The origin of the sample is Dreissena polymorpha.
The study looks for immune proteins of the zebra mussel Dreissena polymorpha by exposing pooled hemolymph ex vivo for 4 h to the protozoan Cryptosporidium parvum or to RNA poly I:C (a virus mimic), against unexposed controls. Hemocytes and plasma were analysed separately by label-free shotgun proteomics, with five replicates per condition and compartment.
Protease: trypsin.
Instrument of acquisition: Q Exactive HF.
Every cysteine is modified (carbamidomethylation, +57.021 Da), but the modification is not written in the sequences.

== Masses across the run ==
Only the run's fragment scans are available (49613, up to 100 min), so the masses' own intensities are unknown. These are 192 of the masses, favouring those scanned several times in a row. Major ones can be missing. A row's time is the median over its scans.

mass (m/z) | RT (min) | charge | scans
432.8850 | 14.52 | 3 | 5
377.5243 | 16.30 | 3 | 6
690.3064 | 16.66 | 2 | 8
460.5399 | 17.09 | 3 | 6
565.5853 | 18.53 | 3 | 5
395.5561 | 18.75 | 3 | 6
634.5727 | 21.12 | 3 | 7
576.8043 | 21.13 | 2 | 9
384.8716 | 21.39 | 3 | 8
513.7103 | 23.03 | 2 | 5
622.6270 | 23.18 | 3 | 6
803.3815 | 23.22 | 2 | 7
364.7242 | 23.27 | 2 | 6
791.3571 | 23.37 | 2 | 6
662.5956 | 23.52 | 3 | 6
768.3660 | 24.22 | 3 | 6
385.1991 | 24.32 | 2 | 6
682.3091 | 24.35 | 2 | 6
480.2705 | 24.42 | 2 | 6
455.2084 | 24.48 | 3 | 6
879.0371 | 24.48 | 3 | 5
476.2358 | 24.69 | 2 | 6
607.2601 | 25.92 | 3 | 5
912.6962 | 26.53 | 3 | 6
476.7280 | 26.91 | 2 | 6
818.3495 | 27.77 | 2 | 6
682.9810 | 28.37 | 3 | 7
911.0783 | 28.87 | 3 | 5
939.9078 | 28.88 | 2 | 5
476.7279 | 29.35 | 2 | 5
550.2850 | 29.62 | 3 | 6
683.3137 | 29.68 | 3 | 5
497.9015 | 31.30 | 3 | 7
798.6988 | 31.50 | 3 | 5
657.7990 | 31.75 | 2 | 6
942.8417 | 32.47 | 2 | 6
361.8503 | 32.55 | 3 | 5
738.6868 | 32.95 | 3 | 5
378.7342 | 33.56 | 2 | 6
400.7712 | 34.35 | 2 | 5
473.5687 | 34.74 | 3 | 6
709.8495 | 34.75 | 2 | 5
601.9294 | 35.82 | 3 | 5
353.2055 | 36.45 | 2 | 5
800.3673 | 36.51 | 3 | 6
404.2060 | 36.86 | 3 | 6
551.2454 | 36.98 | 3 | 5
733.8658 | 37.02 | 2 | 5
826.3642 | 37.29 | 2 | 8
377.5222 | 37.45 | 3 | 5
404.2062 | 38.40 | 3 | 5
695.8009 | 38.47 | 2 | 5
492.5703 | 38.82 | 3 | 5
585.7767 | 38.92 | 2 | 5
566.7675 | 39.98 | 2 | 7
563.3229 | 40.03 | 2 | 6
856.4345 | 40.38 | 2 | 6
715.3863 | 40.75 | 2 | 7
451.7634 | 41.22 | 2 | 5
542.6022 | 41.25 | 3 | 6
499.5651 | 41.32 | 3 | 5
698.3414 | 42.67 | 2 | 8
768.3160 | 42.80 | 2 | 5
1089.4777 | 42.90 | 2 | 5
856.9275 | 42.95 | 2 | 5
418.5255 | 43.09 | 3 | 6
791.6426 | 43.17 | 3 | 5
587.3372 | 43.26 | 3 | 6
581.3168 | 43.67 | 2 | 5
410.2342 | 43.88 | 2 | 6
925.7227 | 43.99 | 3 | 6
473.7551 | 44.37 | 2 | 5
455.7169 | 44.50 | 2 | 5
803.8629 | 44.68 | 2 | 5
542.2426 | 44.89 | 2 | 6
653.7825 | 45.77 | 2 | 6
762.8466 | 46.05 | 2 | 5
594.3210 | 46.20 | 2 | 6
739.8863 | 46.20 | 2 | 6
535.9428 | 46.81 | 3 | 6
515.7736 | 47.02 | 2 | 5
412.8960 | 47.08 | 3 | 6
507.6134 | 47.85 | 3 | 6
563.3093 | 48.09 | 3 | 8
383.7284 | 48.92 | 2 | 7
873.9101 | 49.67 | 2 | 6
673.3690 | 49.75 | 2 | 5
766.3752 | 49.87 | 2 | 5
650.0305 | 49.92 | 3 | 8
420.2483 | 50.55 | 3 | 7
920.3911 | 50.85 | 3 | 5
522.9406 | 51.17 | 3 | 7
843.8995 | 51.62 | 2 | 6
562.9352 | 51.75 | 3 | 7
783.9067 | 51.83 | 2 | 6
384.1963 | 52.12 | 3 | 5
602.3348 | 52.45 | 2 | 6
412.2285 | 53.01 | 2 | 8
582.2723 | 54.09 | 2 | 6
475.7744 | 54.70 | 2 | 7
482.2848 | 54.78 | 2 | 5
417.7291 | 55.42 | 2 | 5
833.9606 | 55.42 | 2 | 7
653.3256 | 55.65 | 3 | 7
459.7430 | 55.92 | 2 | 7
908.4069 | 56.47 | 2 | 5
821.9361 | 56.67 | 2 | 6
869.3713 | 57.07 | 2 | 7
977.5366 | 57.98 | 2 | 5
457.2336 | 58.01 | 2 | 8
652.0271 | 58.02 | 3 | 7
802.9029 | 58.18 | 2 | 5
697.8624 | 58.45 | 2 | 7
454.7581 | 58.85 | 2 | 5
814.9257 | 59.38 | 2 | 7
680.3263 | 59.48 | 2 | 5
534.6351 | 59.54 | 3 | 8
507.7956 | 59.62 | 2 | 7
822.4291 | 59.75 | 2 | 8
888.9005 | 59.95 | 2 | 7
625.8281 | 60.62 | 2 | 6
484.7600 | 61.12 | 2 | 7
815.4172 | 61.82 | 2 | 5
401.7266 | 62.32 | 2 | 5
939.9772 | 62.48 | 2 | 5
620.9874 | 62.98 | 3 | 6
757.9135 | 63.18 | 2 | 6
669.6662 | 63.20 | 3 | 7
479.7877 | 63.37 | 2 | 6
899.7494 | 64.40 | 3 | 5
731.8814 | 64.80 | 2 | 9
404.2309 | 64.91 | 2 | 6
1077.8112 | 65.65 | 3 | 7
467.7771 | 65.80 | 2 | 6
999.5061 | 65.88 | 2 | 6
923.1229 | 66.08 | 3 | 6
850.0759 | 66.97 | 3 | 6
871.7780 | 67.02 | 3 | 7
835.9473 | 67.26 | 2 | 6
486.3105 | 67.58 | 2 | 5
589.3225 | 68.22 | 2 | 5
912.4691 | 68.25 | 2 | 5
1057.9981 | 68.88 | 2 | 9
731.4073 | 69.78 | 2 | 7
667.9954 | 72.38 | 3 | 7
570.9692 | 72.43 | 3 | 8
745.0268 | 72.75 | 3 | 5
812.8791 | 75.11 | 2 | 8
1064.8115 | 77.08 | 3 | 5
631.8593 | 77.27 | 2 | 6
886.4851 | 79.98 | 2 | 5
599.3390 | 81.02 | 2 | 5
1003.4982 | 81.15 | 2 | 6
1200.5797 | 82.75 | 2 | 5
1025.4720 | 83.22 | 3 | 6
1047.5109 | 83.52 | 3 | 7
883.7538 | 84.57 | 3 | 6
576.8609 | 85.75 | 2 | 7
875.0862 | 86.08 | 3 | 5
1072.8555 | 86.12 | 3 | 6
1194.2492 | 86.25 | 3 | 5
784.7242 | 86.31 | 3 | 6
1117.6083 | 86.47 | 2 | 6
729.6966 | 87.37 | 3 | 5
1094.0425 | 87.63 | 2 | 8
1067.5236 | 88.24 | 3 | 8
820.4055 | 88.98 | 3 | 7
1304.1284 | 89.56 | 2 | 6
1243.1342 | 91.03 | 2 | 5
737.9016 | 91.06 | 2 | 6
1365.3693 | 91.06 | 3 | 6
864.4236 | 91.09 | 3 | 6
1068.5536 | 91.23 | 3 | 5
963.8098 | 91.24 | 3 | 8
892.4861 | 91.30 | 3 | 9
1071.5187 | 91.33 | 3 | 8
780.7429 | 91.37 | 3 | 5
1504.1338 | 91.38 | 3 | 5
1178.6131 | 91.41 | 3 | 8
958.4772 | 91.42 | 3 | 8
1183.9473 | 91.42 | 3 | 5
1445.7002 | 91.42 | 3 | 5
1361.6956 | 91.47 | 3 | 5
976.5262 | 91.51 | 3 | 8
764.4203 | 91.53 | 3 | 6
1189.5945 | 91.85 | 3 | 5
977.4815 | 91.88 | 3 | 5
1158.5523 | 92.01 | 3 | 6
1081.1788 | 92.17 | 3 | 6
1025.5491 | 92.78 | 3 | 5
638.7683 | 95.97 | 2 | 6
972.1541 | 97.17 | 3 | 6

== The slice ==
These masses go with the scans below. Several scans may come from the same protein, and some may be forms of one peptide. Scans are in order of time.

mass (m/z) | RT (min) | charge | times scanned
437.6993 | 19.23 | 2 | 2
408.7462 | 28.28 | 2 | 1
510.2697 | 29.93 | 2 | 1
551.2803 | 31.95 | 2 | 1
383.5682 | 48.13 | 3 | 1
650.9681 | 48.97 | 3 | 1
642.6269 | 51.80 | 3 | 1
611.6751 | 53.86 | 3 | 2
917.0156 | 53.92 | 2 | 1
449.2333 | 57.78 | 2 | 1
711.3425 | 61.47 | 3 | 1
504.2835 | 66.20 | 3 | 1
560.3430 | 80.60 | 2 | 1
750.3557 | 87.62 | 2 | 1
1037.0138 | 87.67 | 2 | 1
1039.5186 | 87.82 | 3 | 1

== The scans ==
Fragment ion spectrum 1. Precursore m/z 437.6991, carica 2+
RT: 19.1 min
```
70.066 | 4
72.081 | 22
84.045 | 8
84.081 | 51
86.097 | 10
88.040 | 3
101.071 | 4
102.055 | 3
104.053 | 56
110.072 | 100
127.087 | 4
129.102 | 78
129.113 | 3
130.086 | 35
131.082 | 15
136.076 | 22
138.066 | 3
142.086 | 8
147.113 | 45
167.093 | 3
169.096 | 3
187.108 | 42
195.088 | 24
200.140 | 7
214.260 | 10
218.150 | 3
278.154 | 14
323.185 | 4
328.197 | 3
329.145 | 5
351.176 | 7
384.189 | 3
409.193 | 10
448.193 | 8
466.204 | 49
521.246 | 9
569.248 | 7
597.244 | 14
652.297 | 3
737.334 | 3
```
Assignments: 147.11 y1 +K, 278.15 y2 +M, 409.19 y3 +M, 737.33 y7, 195.09 b2 +HG, 351.18 b4 +GV, 466.20 b5 +D, 597.24 b6 +M, 129.10 y1-H2O, 130.09 y1-NH3, 448.19 b5-H2O, 167.09 a2, 323.19 a4, 569.25 a6, 329.15 internal GGVD, 72.08 immonium V, 84.08 immonium K-NH3, 88.04 immonium D, 104.05 immonium M, 110.07 immonium H
Best candidate: HGGVDMMK, very strong

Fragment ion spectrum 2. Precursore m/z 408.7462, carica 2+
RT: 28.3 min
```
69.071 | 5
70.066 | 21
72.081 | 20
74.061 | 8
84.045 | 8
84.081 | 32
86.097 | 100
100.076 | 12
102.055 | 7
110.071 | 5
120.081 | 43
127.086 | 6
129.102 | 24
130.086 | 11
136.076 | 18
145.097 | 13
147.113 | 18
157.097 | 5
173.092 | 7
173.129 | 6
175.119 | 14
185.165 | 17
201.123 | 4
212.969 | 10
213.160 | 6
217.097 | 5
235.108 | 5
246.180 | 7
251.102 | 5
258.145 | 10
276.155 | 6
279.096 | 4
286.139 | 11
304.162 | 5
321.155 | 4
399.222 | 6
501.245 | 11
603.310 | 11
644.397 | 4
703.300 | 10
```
Assignments: 147.11 y1 +K, 246.18 y2 +V, 644.40 y6, 173.09 b2 +AT, 129.10 y1-H2O, 130.09 y1-NH3, 145.10 a2, 286.14 internal GEV, 399.22 internal GEVL, 72.08 immonium V, 74.06 immonium T, 84.05 immonium E-H2O, 84.08 immonium K-NH3, 86.10 immonium L/I, 102.06 immonium E
Best candidate: ATGEVLVK, strong

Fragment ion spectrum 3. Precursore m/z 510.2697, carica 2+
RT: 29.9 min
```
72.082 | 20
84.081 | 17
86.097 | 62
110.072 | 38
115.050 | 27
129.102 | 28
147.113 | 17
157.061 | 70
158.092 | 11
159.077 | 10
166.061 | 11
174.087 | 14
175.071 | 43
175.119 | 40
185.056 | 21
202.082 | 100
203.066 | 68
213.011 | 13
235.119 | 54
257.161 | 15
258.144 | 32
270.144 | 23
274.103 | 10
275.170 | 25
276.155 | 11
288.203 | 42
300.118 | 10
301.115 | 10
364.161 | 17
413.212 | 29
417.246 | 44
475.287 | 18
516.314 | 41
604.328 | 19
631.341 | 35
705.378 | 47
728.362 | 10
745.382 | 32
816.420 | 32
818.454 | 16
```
Assignments: 147.11 y1 +K, 275.17 y2 +Q, 475.29 y4 +SI, 604.33 y5 +E, 705.38 y6 +T, 818.45 y7 +I, 202.08 b2 +SN, 745.38 b7, 129.10 y1-H2O, 257.16 y2-H2O, 258.14 y2-NH3, 185.06 b2-NH3, 174.09 a2, 84.08 immonium K-NH3, 86.10 immonium L/I
Best candidate: SNITESIQK, strong

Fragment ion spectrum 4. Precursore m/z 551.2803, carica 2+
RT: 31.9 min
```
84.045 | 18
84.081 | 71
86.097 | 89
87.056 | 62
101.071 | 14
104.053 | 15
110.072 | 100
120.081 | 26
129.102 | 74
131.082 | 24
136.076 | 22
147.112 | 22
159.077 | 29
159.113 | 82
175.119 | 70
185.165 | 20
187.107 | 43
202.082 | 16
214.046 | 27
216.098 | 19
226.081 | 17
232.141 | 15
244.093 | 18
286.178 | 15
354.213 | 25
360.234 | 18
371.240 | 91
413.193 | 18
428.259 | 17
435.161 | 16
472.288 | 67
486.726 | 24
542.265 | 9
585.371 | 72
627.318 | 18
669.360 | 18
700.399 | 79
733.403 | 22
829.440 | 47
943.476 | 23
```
Assignments: 175.12 y1 +R, 371.24 y3 +PV, 472.29 y4 +T, 585.37 y5 +L, 700.40 y6 +D, 829.44 y7 +E, 943.48 y8 +N, 159.08 b2 +AS, 354.21 y3-NH3, 131.08 a2, 202.08 internal SN, 216.10 internal NE-CO, 226.08 internal NE-H2O, 244.09 internal NE, 84.05 immonium E-H2O, 86.10 immonium L/I, 87.06 immonium N
Best candidate: ASNEDLTPVR, very strong

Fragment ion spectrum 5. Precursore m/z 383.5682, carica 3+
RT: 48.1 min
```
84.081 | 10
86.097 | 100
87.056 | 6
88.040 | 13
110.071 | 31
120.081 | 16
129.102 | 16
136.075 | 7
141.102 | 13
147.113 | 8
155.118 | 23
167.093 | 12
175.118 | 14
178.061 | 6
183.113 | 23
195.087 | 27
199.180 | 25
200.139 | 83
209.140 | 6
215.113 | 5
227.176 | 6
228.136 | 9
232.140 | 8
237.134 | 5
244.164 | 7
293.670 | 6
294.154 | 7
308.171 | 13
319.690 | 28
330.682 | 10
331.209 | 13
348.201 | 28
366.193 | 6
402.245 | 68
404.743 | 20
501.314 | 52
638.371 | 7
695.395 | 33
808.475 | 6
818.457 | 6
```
Assignments: 175.12 y1 +R, 232.14 y2 +G, 331.21 y3 +V, 402.25 y4 +A, 501.31 y5 +V, 638.37 y6 +H, 319.69 y6++, 695.40 y7 +G, 348.20 y7++, 808.48 y8 +L, 404.74 y8++, 228.14 b2 +NI, 215.11 y2-NH3, 87.06 a1, 200.14 a2, 167.09 internal GH-CO, 195.09 internal GH, 199.18 internal IL-CO, 209.14 internal HV-CO, 227.18 internal IL, 237.13 internal HV, 294.15 internal GHV, 308.17 internal LGH, 86.10 immonium L/I, 110.07 immonium H
Best candidate: NILLGHVAVGR, very strong

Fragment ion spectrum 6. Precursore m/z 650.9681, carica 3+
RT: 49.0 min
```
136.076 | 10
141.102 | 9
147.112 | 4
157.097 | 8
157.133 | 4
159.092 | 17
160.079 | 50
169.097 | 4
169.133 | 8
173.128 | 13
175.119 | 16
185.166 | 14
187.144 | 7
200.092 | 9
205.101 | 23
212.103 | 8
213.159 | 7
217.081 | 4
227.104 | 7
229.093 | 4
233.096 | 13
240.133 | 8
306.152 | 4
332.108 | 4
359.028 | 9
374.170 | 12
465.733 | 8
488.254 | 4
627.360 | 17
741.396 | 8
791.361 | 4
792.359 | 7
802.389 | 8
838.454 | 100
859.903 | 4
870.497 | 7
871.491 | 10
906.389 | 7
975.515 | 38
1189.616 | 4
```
Assignments: 175.12 y1 +R, 627.36 y5, 741.40 y6 +N, 838.45 y7 +P, 975.52 y8 +H, 488.25 y8++, 802.39 y13++, 859.90 y14++ +D, 233.10 b2 +MT, 205.10 a2, 212.10 internal PN, 217.08 internal TD, 229.09 internal NN, 332.11 internal TDD, 159.09 immonium W
Best candidate: MTDDWNNVHPNPNQLR, strong

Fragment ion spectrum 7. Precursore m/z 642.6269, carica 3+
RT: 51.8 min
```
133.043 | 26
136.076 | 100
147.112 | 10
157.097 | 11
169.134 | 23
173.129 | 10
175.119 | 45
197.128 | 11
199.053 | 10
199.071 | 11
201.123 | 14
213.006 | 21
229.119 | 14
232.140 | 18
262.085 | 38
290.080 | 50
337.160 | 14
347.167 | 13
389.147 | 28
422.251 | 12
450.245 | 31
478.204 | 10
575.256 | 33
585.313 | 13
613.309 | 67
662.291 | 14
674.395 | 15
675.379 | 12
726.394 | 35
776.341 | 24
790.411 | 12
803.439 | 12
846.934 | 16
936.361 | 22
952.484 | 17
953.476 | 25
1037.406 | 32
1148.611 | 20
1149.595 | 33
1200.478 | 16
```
Assignments: 175.12 y1 +R, 347.17 y3 +GD, 478.20 y4 +M, 575.26 y5 +P, 662.29 y6 +S, 776.34 y7 +N, 936.36 y8 +C, 1037.41 y9 +T, 1200.48 y10 +Y, 337.16 b4, 450.25 b5 +I, 613.31 b6 +Y, 726.39 b7 +I, 422.25 a5, 585.31 a6, 262.09 internal TC, 133.04 immonium C(cam), 136.08 immonium Y
Best candidate: HGAAIYIYTCNSPMGDR, very strong

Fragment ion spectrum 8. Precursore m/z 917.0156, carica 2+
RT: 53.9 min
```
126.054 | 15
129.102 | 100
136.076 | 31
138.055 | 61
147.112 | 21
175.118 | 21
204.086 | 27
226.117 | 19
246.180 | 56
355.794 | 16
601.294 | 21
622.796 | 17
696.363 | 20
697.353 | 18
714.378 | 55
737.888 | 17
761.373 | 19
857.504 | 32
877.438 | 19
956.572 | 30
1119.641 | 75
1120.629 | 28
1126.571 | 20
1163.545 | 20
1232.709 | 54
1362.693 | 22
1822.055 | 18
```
Assignments: 147.11 y1 +K, 246.18 y2 +V, 857.50 y8, 956.57 y9 +V, 1119.64 y10 +Y, 1232.71 y11 +L, 601.29 b5, 714.38 b6 +L, 877.44 b7 +Y, 737.89 b13++, 129.10 y1-H2O, 226.12 b2-H2O, 696.36 b6-H2O, 697.35 b6-NH3, 136.08 immonium Y
Best candidate: DKDNKLYVEGAQIIVK, strong

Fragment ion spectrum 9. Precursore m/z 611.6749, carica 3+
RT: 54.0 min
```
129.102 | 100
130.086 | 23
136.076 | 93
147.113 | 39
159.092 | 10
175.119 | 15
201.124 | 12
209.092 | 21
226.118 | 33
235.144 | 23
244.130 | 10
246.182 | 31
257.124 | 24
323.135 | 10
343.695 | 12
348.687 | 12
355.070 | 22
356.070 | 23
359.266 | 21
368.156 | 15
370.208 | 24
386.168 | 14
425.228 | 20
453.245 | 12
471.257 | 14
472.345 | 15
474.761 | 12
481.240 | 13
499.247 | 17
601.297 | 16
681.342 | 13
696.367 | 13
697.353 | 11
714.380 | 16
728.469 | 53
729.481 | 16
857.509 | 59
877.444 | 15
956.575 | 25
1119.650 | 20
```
The same neutral mass as scan 8, at another charge and at about the same time. Recurring here: scan 8's b5, b6, b7, y1, y2, y8, y9 and y10.
Assignments: 147.11 y1 +K, 246.18 y2 +V, 359.27 y3 +I, 472.35 y4 +I, 728.47 y7 +GAQ, 857.51 y8 +E, 956.58 y9 +V, 1119.65 y10 +Y, 244.13 b2 +DK, 601.30 b5 +DNK, 714.38 b6 +L, 877.44 b7 +Y, 681.34 b12++, 129.10 y1-H2O, 130.09 y1-NH3, 226.12 b2-H2O, 696.37 b6-H2O, 697.35 b6-NH3, 348.69 b6-H2O++, 257.12 internal GAQ, 370.21 internal GAQI, 386.17 internal EGAQ, 471.26 internal DNKL, 136.08 immonium Y
Best candidate: DKDNKLYVEGAQIIVK, very strong

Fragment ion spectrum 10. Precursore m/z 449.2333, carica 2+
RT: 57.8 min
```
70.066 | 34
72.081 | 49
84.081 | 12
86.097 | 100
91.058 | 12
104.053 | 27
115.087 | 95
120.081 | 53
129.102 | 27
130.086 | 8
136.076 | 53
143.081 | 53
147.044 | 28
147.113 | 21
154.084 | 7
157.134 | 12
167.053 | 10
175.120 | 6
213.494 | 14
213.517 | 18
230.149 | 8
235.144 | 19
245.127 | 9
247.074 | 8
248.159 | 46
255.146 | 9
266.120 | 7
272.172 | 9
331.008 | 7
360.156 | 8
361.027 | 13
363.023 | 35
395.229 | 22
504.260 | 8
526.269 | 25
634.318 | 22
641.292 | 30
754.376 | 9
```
Assignments: 147.11 y1 +K, 248.16 y2 +T, 395.23 y3 +F, 526.27 y4 +M, 641.29 y5 +D, 754.38 y6 +L, 143.08 b2 +AA, 129.10 y1-H2O, 130.09 y1-NH3, 230.15 y2-H2O, 115.09 a2, 247.07 internal DM, 360.16 internal LDM, 84.08 immonium K-NH3, 86.10 immonium L/I, 104.05 immonium M, 120.08 immonium F
Best candidate: AALDMFTK picked at isotope +1, very strong

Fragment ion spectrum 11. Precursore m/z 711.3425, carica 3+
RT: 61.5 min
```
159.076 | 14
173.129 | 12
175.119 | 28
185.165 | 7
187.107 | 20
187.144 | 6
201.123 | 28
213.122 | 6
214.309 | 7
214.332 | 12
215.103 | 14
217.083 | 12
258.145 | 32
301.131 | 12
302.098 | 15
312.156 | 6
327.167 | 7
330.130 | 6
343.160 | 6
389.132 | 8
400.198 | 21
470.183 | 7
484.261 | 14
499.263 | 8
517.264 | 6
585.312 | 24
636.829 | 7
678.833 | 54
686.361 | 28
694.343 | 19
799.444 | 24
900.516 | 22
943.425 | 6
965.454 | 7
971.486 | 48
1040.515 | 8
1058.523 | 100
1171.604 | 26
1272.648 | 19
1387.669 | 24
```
Assignments: 175.12 y1 +R, 484.26 y4 +HAT, 585.31 y5 +T, 686.36 y6 +T, 799.44 y7 +I, 971.49 y9 +GD, 1058.52 y10 +S, 1171.60 y11 +L, 1272.65 y12 +T, 636.83 y12++, 1387.67 y13 +D, 694.34 y13++, 258.15 b3 +SGL, 1040.52 y10-H2O, 327.17 b4-H2O, 159.08 internal SA, 173.13 internal LS-CO, 187.11 internal DV-CO, 201.12 internal LS, 215.10 internal DV, 217.08 internal DT, 302.10 internal ADD, 330.13 internal DDV, 389.13 internal SADD
Best candidate: SGLSADDVDTLSGDITTHATR, very strong

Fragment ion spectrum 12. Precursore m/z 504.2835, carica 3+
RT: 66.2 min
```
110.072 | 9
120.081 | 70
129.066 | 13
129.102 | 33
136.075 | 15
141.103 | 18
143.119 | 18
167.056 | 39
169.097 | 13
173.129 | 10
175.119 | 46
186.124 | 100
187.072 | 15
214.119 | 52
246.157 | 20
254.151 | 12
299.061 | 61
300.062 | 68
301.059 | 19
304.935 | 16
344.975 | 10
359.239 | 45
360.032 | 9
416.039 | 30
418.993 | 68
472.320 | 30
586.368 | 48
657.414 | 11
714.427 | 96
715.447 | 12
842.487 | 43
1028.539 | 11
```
Assignments: 175.12 y1 +R, 246.16 y2 +A, 359.24 y3 +L, 472.32 y4 +I, 586.37 y5 +N, 714.43 y7 +GA, 842.49 y9 +GA, 214.12 b2 +NV, 186.12 a2, 129.07 internal GA, 187.07 internal GE
Best candidate: NVVGLGEGAGANILAR, very strong

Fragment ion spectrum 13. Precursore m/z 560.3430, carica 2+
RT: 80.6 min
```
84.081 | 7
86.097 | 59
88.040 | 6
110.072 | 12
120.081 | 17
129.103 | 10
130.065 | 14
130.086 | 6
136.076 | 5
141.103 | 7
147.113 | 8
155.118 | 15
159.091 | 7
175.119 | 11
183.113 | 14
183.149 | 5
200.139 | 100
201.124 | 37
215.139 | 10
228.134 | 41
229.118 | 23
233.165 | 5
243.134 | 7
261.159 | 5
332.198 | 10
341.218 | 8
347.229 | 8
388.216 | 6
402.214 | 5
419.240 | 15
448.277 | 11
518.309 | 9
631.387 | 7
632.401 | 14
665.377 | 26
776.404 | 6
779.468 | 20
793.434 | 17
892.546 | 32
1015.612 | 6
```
Assignments: 147.11 y1 +K, 347.23 y3 +SI, 448.28 y4 +T, 632.40 y6 +AL, 779.47 y7 +F, 892.55 y8 +L, 228.13 b2 +NI, 341.22 b3 +L, 129.10 y1-H2O, 130.09 y1-NH3, 200.14 a2, 183.11 internal SI-H2O, 201.12 internal SI, 215.14 internal LT, 233.17 internal LF-CO, 261.16 internal LF, 332.20 internal LFA, 84.08 immonium K-NH3, 86.10 immonium L/I, 120.08 immonium F
Best candidate: NILFALTSIK, very strong
Looks chimeric with: DIVQFVPFR [z=2] - 175.12 y1, 229.12 b2, 419.24 y3, 518.31 y4, 665.38 y5, 793.43 y6

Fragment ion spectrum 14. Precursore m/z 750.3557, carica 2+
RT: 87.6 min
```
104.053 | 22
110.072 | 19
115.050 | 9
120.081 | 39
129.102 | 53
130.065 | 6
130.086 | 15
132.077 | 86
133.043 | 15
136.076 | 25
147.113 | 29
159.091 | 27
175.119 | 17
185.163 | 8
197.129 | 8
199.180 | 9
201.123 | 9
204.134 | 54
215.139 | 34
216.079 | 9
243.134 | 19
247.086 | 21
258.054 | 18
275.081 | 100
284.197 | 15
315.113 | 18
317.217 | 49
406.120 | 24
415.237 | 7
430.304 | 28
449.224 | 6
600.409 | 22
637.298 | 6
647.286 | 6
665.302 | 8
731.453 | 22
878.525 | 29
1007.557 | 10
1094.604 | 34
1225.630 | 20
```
Assignments: 147.11 y1 +K, 204.13 y2 +G, 317.22 y3 +L, 430.30 y4 +I, 600.41 y6 +GL, 731.45 y7 +M, 878.53 y8 +F, 1007.56 y9 +E, 1094.60 y10 +S, 1225.63 y11 +M, 275.08 b2 +NC, 406.12 b3 +M, 129.10 y1-H2O, 130.09 y1-NH3, 258.05 b2-NH3, 247.09 a2, 284.20 internal GLI, 415.24 internal MGLI, 449.22 internal FMGL, 104.05 immonium M, 120.08 immonium F, 133.04 immonium C(cam)
Best candidate: NCMSEFMGLILGK, very strong

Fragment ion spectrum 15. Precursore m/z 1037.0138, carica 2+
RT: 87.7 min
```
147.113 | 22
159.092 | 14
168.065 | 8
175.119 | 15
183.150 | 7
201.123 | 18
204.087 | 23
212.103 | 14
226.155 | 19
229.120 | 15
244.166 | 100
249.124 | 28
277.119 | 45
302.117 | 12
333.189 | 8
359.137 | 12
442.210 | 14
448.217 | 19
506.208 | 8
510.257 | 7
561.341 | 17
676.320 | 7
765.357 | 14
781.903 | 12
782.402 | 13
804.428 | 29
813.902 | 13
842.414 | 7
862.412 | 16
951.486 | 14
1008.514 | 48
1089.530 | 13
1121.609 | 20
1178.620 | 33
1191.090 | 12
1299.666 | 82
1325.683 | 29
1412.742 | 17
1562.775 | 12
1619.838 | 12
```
Assignments: 147.11 y1 +K, 244.17 y2 +P, 561.34 y5 +FGL, 804.43 y8 +GGE, 951.49 y9 +F, 1008.51 y10 +G, 1121.61 y11 +L, 1178.62 y12 +G, 1325.68 y13 +F, 813.90 y16++ +PGM(+15.99), 842.41 y17++ +G, 277.12 b2 +FE, 226.16 y2-H2O, 781.90 y16-CH4SO++, 249.12 a2, 212.10 internal GPG, 302.12 internal PGM(+15.99), 359.14 internal GPGM(+15.99), 506.21 internal PGM(+15.99)FG, 782.40 y16-CH4SO++ isotope
Best candidate: FEIGPGM(+15.99)FGLGFGGEFGLPK, very strong

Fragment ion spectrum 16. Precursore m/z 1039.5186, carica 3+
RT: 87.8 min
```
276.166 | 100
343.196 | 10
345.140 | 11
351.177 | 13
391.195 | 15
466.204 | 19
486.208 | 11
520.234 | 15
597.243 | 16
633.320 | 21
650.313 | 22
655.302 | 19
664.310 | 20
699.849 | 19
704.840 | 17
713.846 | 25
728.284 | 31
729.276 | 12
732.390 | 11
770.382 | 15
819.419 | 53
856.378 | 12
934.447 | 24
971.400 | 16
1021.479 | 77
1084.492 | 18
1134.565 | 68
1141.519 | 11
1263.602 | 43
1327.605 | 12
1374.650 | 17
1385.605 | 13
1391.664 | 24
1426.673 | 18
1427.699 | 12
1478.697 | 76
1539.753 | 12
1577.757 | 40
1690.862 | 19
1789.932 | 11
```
Against scan 1, the neutral mass is about 2242.15 Da heavier. Shared peaks include scan 1's b4, b5 and b6.
Assignments: 276.17 y2 +TR, 391.20 y3 +D, 520.23 y4 +E, 633.32 y5 +I, 732.39 y6 +V, 819.42 y7 +S, 934.45 y8 +D, 1021.48 y9 +S, 1134.57 y10 +I, 1263.60 y11 +E, 1391.66 y12 +Q, 1478.70 y13 +S, 1577.76 y14 +V, 1690.86 y15 +I, 1789.93 y16 +V, 351.18 b4, 466.20 b5 +D, 597.24 b6 +M, 728.28 b7 +M, 856.38 b8 +K, 971.40 b9 +D, 486.21 b9++, 1084.49 b10 +I, 1141.52 b11 +G, 1327.61 b13 +SV, 664.31 b13++, 1426.67 b14 +V, 713.85 b14++, 1539.75 b15 +I, 770.38 b15++, 1374.65 y12-NH3, 655.30 b13-H2O++, 704.84 b14-H2O++, 343.20 internal GSVV, 345.14 internal SQE
Best candidate: HGGVDMMKDIGSVVIVSQEISDSVIEDTR, very strong

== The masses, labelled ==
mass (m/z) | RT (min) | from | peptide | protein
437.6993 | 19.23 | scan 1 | HGGVDMMK | FAS1 domain-containing protein (A0A9D3YET0)
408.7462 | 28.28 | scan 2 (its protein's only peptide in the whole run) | ATGEVLVK | GDP-mannose 4,6-dehydratase (A0A9D3Z673) (rests on one peptide)
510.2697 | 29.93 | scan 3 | SNITESIQK | Uncharacterized protein (A0A9D4IUJ2)
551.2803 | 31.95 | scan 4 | ASNEDLTPVR | Homogentisate 1,2-dioxygenase (A0A9D4CKA8)
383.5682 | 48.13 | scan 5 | NILLGHVAVGR | FAS1 domain-containing protein (A0A9D3YET0)
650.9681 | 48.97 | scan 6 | MTDDWNNVHPNPNQLR | Homogentisate 1,2-dioxygenase (A0A9D4CKA8)
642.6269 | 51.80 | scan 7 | HGAAIYIYTCNSPMGDR | Homogentisate 1,2-dioxygenase (A0A9D4CKA8)
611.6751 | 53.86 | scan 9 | DKDNKLYVEGAQIIVK | FAS1 domain-containing protein (A0A9D3YET0)
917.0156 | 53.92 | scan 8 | DKDNKLYVEGAQIIVK | FAS1 domain-containing protein (A0A9D3YET0)
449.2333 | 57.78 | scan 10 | AALDMFTK picked at isotope +1 | Uncharacterized protein (A0A9D4FAA5)
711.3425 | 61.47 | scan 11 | SGLSADDVDTLSGDITTHATR | Uncharacterized protein (A0A9D4FAA5)
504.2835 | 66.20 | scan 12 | NVVGLGEGAGANILAR | Uncharacterized protein (A0A9D4IUJ2)
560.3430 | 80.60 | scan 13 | NILFALTSIK | Small ribosomal subunit protein uS13 (A0A9D4FJ26)
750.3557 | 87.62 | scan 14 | NCMSEFMGLILGK | Homogentisate 1,2-dioxygenase (A0A9D4CKA8)
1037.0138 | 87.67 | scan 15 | FEIGPGM(+15.99)FGLGFGGEFGLPK | FAS1 domain-containing protein (A0A9D3YET0)
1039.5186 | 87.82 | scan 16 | HGGVDMMKDIGSVVIVSQEISDSVIEDTR | FAS1 domain-containing protein (A0A9D3YET0)

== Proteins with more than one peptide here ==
- Scans 1, 5, 8, 9, 15 and 16: 5 peptides of FAS1 domain-containing protein (DPMN_084567, A0A9D3YET0). These scans cover residues 86-105, 258-297 and 460-475 of its 794 residues.
- Scans 3 and 12: 2 peptides of Uncharacterized protein (DPMN_166869, A0A9D4IUJ2). These scans cover residues 24-39 and 137-145 of its 283 residues.
- Scans 4, 6, 7 and 14: 4 peptides of Homogentisate 1,2-dioxygenase (DPMN_052066, A0A9D4CKA8). These scans cover residues 6-21, 54-70, 261-273 and 305-314 of its 337 residues.
- Scans 10 and 11: 2 peptides of Uncharacterized protein (DPMN_146427, A0A9D4FAA5). These scans cover residues 53-73 and 162-169 of its 272 residues.